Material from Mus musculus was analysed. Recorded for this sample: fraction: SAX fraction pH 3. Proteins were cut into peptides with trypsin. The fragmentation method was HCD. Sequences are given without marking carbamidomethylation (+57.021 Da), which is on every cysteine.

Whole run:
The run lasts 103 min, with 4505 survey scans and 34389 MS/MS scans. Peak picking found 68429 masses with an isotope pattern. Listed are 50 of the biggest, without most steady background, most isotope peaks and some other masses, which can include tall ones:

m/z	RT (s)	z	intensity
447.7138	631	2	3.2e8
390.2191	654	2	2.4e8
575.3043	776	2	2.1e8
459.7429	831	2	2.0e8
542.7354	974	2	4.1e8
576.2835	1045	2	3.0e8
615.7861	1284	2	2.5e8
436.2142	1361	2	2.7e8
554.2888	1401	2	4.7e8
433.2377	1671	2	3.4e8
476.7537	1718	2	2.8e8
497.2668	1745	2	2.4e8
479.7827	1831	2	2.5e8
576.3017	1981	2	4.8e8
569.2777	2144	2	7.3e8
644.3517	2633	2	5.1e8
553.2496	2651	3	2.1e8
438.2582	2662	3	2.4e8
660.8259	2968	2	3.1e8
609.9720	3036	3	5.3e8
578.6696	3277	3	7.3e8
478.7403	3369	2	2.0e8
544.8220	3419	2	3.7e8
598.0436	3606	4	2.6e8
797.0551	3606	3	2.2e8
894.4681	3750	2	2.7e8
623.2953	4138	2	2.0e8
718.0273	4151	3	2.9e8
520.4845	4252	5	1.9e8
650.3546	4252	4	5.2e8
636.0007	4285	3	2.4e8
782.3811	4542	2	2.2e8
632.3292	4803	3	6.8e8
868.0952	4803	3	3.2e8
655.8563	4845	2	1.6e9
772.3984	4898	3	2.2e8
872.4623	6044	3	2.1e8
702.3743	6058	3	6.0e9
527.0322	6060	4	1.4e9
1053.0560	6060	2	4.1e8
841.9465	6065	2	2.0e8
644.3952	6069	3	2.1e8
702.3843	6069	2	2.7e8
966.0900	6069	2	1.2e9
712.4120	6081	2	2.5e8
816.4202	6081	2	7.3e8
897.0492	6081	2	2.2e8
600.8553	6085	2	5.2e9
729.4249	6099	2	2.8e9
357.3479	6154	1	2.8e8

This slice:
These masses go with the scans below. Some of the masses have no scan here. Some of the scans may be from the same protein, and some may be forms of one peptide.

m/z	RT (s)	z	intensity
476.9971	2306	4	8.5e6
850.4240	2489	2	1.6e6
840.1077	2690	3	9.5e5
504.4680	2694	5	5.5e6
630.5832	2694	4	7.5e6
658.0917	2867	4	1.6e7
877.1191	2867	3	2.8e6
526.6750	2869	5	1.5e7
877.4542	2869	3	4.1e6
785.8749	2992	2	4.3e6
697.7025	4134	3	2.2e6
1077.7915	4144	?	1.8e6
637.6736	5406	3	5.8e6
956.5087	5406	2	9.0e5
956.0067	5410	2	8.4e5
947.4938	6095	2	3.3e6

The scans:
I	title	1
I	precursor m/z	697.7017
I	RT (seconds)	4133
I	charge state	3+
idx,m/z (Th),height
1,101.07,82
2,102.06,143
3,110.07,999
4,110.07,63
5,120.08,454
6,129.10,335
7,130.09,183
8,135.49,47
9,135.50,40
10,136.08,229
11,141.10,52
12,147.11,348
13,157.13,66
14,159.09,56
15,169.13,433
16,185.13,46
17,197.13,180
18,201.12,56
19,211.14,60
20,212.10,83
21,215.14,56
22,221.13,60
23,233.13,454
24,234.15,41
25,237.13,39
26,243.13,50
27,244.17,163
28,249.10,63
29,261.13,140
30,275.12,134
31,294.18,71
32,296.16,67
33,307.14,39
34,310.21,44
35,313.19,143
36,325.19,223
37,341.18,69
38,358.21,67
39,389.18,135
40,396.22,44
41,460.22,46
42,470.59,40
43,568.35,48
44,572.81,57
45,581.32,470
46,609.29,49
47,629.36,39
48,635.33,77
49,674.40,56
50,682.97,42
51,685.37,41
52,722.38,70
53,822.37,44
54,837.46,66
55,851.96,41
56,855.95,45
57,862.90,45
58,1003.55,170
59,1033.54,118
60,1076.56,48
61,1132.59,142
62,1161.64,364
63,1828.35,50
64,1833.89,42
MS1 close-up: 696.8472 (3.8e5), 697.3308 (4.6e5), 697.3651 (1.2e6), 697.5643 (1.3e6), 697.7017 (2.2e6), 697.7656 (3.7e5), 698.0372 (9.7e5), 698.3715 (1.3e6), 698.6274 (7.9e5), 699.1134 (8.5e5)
Best candidate: M[+15.9949]IQALELDPNLYRVGQSK
Conf.: good
Protein: Myosin-14 (Myh14, Q6URW6)
Peak annotations: 581.32 is y10++ | 233.13 is a2+ | 1161.64 is y10+ | 147.11 is y1+ | 129.10 is y1-H2O+ | 136.08 is imm(Y) | 325.19 is b3-CH4SO+ | 130.09 is y1-NH3+ | 197.13 is b2-CH4SO+ | 313.19 is int IQA | 102.06 is imm(E) | 261.13 is b2+ | 389.18 is b3+ | 101.07 is imm(Q) | 837.46 is y7+ | 572.81 is y10-NH3++ | 674.40 is y6+ | 460.22 is b4+ | 396.22 is b4-CH4SO+ | 234.15 is y2+ | 851.96 is y15++

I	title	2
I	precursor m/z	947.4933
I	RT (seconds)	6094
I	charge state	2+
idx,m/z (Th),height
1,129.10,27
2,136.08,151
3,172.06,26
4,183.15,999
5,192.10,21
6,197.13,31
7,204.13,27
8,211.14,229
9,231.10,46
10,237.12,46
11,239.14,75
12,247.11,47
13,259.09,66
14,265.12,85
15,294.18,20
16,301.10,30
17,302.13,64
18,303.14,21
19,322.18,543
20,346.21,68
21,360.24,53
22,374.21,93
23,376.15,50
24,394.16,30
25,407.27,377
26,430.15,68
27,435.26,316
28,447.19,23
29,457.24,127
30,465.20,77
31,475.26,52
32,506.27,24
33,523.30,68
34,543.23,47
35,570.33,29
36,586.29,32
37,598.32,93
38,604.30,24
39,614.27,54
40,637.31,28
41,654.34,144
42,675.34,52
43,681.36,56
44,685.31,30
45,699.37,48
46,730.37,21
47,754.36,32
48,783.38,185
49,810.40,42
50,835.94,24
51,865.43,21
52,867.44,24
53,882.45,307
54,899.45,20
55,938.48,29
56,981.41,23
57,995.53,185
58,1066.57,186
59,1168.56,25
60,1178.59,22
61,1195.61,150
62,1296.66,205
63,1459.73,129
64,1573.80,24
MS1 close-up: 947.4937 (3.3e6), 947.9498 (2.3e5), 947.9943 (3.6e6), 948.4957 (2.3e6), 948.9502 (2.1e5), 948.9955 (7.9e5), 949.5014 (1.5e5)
Best candidate: [-17.0265]-QLPIYTEAIVEMYRGK
Conf.: firm
Protein: Myosin-14 (Myh14, Q6URW6)
Peak annotations: 183.15 is int LP-CO | 322.18 is b3+ | 407.27 is a4+ | 435.26 is b4+ | 882.45 is y7+ | 211.14 is int LP | 1296.66 is y11+ | 1066.57 is y9+ | 783.38 is y6+ | 995.53 is y8+ | 136.08 is imm(Y) | 1195.61 is y10+ | 654.34 is y5+ | 1459.73 is y12+ | 374.21 is int PIY | 598.32 is b5+ | 265.12 is int YT | 465.20 is int YTEA | 523.30 is y4+ | 302.13 is int TEA | 681.36 is b6-H2O+ | 360.24 is y3+ | 675.34 is int PIYTEA | 475.26 is int PIYT | 376.15 is int YTE-H2O | 699.37 is b6+ | 247.11 is int YT-H2O | 237.12 is int YT-CO | 231.10 is int TE | 810.40 is b7-H2O+ | 197.13 is a2+ | 394.16 is int YTE | 938.48 is parent-H2O++ | 570.33 is a5+ | 637.31 is y5-NH3+ | 129.10 is y1-H2O+ | 204.13 is y2+ | 604.30 is int PIYTE | 506.27 is y4-NH3+ | 1178.59 is y10-NH3+ | 730.37 is y12++ | 865.43 is y7-NH3+ | 899.45 is b8+ | 294.18 is a3+

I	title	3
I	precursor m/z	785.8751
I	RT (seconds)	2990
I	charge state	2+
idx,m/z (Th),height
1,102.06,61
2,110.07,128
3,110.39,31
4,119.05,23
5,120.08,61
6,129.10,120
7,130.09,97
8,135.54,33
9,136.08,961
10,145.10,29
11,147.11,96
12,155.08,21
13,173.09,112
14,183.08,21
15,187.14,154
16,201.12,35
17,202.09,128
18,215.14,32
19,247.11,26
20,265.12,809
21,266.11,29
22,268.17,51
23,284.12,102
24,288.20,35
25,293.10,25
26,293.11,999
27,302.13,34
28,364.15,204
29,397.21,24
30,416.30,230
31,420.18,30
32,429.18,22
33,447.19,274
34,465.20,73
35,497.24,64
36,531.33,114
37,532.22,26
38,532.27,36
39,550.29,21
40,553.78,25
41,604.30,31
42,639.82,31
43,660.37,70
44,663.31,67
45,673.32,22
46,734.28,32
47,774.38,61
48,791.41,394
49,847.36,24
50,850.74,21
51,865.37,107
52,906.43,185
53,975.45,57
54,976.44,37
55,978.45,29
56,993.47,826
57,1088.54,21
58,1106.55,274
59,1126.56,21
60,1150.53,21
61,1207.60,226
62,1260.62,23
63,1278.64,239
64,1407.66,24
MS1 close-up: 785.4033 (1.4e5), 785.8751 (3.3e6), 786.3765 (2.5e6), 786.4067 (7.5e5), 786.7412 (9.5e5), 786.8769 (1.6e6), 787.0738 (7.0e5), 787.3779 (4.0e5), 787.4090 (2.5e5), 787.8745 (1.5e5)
Best candidate: YEATISDMEDRLK
Conf.: firm
Protein: Myosin-14 (Myh14, Q6URW6)
Peak annotations: 293.11 is b2+ | 136.08 is imm(Y) | 993.47 is y8+ | 265.12 is a2+ | 791.41 is y6+ | 447.19 is b4-H2O+ | 1106.55 is y9+ | 1278.64 is y11+ | 416.30 is y3+ | 1207.60 is y10+ | 364.15 is b3+ | 906.43 is y7+ | 187.14 is int TI-CO | 129.10 is y1-H2O+ | 531.33 is y4+ | 173.09 is int AT | 284.12 is int EAT-H2O | 130.09 is y1-NH3+ | 147.11 is y1+ | 465.20 is b4+ | 660.37 is y5+ | 497.24 is y8++ | 102.06 is imm(E) | 774.38 is y6-NH3+ | 975.45 is y8-H2O+ | 976.44 is y8-NH3+ | 201.12 is int IS | 302.13 is int EAT | 215.14 is int TI | 639.82 is y11++ | 604.30 is y10++ | 145.10 is int AT-CO | 532.22 is int MEDR | 553.78 is y9++ | 1260.62 is y11-H2O+ | 155.08 is int AT-H2O | 1088.54 is y9-H2O+

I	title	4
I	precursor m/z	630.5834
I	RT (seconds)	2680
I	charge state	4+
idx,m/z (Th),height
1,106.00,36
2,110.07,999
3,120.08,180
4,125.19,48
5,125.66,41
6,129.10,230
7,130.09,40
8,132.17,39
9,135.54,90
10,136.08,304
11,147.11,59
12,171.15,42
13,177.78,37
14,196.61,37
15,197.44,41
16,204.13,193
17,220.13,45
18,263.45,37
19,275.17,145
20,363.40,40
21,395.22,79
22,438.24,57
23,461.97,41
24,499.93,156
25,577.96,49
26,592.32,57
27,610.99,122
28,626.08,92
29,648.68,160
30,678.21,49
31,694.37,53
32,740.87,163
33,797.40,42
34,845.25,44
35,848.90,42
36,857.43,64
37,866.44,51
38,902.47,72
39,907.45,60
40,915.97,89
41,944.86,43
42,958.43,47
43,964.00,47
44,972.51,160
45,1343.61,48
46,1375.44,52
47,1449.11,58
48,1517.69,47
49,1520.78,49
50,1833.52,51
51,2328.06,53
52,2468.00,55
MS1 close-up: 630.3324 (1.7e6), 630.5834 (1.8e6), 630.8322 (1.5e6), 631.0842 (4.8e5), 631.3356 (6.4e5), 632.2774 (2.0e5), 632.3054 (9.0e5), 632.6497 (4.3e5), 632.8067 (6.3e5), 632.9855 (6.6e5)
Best candidate: FQRPRNLRDQADFSVLHYAGK via the M+1 peak
Conf.: good
Protein: Myosin-14 (Myh14, Q6URW6)
Peak annotations: 110.07 is imm(H) | 136.08 is imm(Y) | 129.10 is y1-H2O+ | 204.13 is y2+ | 120.08 is imm(F) | 740.87 is b12-NH3++ | 972.51 is b16++ | 648.68 is b16+++ | 499.93 is b12+++ | 275.17 is y3+ | 610.99 is b15+++ | 626.08 is parent-NH3++++ | 915.97 is b15++ | 395.22 is b9+++ | 857.43 is b14-H2O++ | 907.45 is b15-NH3++ | 147.11 is y1+ | 438.24 is y4+ | 592.32 is b9++ | 694.37 is b17+++ | 866.44 is b14++ | 577.96 is b14+++ | 964.00 is b16-NH3++ | 130.09 is y1-NH3+

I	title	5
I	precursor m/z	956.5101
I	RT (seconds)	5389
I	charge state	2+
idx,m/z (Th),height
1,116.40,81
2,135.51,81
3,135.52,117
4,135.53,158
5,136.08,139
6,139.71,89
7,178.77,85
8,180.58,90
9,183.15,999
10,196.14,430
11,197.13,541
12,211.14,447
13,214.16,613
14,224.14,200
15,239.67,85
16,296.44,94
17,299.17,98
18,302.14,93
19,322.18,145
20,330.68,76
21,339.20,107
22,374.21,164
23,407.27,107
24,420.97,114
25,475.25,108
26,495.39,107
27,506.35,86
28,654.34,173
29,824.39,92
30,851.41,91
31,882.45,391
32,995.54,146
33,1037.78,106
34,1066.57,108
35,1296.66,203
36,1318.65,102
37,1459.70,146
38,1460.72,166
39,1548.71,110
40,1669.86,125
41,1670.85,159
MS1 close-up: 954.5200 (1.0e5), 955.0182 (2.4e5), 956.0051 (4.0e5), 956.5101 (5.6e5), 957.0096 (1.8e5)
Best candidate: QLPIYTEAIVEMYRGK via the M+1 peak
Conf.: firm
Protein: Myosin-14 (Myh14, Q6URW6)
Peak annotations: 214.16 is a2+ | 882.45 is y7+ | 1296.66 is y11+ | 224.14 is b2-H2O+ | 654.34 is y5+ | 374.21 is int PIY | 1670.85 is y14+ iso1 | 995.54 is y8+ | 322.18 is b3-NH3+ | 136.08 is imm(Y) | 1669.86 is y14+ | 1066.57 is y9+ | 475.25 is int PIYT | 339.20 is b3+ | 302.14 is int TEA

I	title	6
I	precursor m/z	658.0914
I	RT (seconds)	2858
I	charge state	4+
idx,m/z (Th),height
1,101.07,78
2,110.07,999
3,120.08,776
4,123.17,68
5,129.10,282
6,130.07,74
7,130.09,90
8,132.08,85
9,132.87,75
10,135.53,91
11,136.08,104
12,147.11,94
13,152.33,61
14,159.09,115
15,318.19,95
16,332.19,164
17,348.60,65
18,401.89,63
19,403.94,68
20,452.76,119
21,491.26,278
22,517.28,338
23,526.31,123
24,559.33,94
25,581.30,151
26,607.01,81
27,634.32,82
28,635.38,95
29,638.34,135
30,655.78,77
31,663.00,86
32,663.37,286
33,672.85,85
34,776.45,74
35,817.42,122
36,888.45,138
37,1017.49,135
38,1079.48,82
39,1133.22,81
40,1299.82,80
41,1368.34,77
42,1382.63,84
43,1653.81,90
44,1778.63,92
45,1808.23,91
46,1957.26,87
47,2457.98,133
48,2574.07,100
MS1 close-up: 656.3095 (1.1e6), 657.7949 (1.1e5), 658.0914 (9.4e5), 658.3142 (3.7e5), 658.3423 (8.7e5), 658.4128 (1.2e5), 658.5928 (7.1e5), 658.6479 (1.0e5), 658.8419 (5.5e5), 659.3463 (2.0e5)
Best candidate: RLQQHIQELESHLEAEEGARQK
Conf.: firm
Protein: Myosin-14 (Myh14, Q6URW6)
Peak annotations: 110.07 is imm(H) | 517.28 is b8++ | 663.37 is b5+ | 129.10 is y1-H2O+ | 332.19 is b5++ | 581.30 is b14+++ | 888.45 is y8+ | 638.34 is b10++ | 1017.49 is y9+ | 526.31 is b4+ | 817.42 is y7+ | 452.76 is b7++ | 559.33 is y5+ | 147.11 is y1+ | 130.09 is y1-NH3+ | 672.85 is b11-H2O++ | 634.32 is y11++ | 101.07 is imm(Q) | 776.45 is b6+

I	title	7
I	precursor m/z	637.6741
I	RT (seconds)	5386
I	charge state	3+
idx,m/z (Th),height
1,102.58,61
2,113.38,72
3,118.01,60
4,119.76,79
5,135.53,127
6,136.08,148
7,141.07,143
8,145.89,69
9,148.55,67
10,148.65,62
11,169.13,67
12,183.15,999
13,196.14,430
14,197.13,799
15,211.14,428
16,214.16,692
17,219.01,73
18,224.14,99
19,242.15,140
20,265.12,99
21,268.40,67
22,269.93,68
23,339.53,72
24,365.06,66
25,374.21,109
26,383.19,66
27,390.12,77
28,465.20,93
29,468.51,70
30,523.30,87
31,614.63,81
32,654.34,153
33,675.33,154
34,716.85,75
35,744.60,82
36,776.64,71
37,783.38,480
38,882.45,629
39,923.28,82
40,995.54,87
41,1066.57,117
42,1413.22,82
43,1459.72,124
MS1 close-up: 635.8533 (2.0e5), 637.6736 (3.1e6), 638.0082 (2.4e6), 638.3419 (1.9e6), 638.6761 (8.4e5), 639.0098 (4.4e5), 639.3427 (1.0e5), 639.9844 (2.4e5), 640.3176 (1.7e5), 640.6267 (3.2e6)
Relative to scan 2, the neutral mass is about 17.03 Da heavier. Shared peaks include scan 2's y4+, y5+, y6+, y7+, y8+, y9+ and y12+.
Best candidate: QLPIYTEAIVEMYRGK
Conf.: firm
Protein: Myosin-14 (Myh14, Q6URW6)
Peak annotations: 214.16 is a2+ | 882.45 is y7+ | 783.38 is y6+ | 675.33 is int PIYTEA | 654.34 is y5+ | 136.08 is imm(Y) | 242.15 is b2+ | 1459.72 is y12+ | 1066.57 is y9+ | 374.21 is int PIY | 224.14 is b2-H2O+ | 465.20 is int YTEA | 523.30 is y4+ | 995.54 is y8+ | 383.19 is y6-H2O++

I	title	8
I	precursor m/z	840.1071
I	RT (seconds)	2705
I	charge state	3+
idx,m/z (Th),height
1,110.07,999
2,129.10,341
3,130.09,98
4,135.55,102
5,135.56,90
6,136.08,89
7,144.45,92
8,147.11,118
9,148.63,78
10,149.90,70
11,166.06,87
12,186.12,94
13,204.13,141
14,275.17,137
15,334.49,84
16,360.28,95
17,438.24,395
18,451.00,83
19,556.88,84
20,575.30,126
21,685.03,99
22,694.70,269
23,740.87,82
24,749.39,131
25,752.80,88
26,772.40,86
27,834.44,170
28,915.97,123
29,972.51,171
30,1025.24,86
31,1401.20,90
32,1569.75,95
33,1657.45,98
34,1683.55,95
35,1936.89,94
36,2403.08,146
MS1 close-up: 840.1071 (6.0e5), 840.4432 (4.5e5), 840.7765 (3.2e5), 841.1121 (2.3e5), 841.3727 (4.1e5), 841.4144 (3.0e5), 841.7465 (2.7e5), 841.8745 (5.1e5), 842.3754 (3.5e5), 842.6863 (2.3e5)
Best candidate: FQRPRNLRDQADFSVLHYAGK
Conf.: good
Protein: Myosin-14 (Myh14, Q6URW6)
Peak annotations: 110.07 is imm(H) | 438.24 is y4+ | 129.10 is y1-H2O+ | 972.51 is b16++ | 834.44 is parent-NH3+++ | 204.13 is y2+ | 275.17 is y3+ | 749.39 is b12++ | 575.30 is y5+ | 915.97 is b15++ | 147.11 is y1+ | 130.09 is y1-NH3+ | 186.12 is y2-H2O+ | 136.08 is imm(Y) | 740.87 is b12-NH3++

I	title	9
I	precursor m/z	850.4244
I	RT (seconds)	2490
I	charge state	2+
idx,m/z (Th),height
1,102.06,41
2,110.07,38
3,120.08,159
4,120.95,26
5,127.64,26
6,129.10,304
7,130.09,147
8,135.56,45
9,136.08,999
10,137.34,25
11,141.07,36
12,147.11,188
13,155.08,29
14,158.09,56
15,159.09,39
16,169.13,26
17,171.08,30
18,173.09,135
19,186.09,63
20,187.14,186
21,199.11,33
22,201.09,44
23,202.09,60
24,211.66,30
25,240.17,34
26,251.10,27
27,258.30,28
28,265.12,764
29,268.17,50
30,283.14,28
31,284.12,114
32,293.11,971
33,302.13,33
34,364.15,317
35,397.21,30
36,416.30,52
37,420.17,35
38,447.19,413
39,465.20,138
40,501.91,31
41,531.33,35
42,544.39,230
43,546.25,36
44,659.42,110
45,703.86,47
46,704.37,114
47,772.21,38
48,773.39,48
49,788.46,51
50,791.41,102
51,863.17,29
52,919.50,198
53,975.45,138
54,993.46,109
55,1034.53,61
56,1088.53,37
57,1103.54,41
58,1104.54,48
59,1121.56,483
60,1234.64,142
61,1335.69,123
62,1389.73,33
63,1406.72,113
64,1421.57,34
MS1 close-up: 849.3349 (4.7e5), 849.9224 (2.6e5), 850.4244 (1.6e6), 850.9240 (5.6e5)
Best candidate: YEATISDMEDRLKK via the M+1 peak
Conf.: firm
Protein: Myosin-14 (Myh14, Q6URW6)
Peak annotations: 136.08 is imm(Y) | 293.11 is b2+ | 265.12 is a2+ | 1121.56 is y9+ | 447.19 is b4-H2O+ | 364.15 is b3+ | 129.10 is y1-H2O+ | 544.39 is y4+ | 919.50 is y7+ | 147.11 is y1+ | 130.09 is y1-NH3+ | 1234.64 is y10+ | 465.20 is b4+ | 173.09 is int AT | 1335.69 is y11+ | 704.37 is y12++ iso1 | 284.12 is int EAT-H2O | 1406.72 is y12+ | 659.42 is y5+ | 1034.53 is y8+ | 788.46 is y6+ | 1104.54 is y9-NH3+ | 703.86 is y12++ | 201.09 is int EA | 102.06 is imm(E) | 302.13 is int EAT | 155.08 is int AT-H2O

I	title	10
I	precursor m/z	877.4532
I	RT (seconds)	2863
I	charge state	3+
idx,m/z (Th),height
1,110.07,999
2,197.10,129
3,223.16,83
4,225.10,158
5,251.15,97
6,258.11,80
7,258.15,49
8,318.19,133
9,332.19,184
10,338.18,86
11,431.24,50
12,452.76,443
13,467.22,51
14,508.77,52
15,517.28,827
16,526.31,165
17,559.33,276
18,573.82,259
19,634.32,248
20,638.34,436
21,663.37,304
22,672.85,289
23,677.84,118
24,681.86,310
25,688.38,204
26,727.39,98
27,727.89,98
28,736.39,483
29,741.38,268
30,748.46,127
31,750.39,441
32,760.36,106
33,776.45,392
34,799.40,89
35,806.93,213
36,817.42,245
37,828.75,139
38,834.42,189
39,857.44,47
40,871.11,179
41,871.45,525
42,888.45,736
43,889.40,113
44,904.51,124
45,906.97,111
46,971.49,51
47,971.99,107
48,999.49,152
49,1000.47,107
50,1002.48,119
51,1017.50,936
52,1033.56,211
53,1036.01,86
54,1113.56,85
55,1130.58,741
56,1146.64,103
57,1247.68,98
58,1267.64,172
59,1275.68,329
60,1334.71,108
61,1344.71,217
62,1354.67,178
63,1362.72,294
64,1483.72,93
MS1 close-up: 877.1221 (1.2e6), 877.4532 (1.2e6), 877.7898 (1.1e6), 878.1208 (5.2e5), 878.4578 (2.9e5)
Best candidate: RLQQHIQELESHLEAEEGARQK via the M+1 peak
Conf.: firm
Protein: Myosin-14 (Myh14, Q6URW6)
Peak annotations: 110.07 is imm(H) | 1017.50 is y9+ | 517.28 is b8++ | 1130.58 is y10+ | 888.45 is y8+ | 871.45 is b14++ | 452.76 is b7++ | 750.39 is b12++ | 638.34 is b10++ | 776.45 is b6+ | 1275.68 is b10+ | 681.86 is b11++ | 663.37 is b5+ | 1362.72 is b11+ | 672.85 is b11-H2O++ | 559.33 is y5+ | 741.38 is b12-H2O++ | 573.82 is b9++ | 634.32 is y11++ | 817.42 is y7+ | 1344.71 is b11-H2O+ | 806.93 is b13++ | 1033.56 is b8+ | 688.38 is y6+ | 332.19 is b5++ | 871.11 is parent-H2O+++ | 1354.67 is y12+ | 1267.64 is y11+ | 526.31 is b4+ | 225.10 is int SH | 999.49 is y9-H2O+ | 197.10 is int SH-CO | 748.46 is a6+ | 904.51 is b7+ | 677.84 is y12++ | 906.97 is b15++ | 1334.71 is a11+ | 1000.47 is y9-NH3+ | 971.99 is b16++ iso1 | 1146.64 is b9+ | 1247.68 is a10+ | 251.15 is int HI | 1483.72 is y13+ | 799.40 is y7-H2O+ | 338.18 is int SHL | 1036.01 is b17++ | 1113.56 is y10-NH3+ | 223.16 is int HI-CO | 258.11 is int QE | 508.77 is b8-NH3++ | 467.22 is int LESH | 971.49 is b16++ | 258.15 is y2-NH3+

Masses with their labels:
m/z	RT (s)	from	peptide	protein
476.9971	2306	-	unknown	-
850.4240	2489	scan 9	YEATISDMEDRLKK via the M+1 peak	Myh14
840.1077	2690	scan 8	FQRPRNLRDQADFSVLHYAGK	Myh14
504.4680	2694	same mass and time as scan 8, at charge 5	FQRPRNLRDQADFSVLHYAGK	Myh14
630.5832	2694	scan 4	FQRPRNLRDQADFSVLHYAGK via the M+1 peak	Myh14
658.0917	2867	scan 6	RLQQHIQELESHLEAEEGARQK	Myh14
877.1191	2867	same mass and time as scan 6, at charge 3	RLQQHIQELESHLEAEEGARQK	Myh14
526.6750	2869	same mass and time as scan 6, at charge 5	RLQQHIQELESHLEAEEGARQK	Myh14
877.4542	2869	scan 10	RLQQHIQELESHLEAEEGARQK via the M+1 peak	Myh14
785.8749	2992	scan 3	YEATISDMEDRLK	Myh14
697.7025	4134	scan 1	M[+15.9949]IQALELDPNLYRVGQSK	Myh14
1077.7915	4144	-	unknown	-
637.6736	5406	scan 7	QLPIYTEAIVEMYRGK	Myh14
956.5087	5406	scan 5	QLPIYTEAIVEMYRGK via the M+1 peak	Myh14
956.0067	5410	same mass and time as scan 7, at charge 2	QLPIYTEAIVEMYRGK	Myh14
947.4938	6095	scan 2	[-17.0265]-QLPIYTEAIVEMYRGK	Myh14

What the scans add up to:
- Scans 1, 2, 3, 4, 5, 6, 7, 8, 9 and 10: 6 peptides of Myosin-14 (Myh14, Q6URW6). These scans cover residues 146-161, 586-606, 771-788, 968-989 and 1053-1066 of its 2000 residues.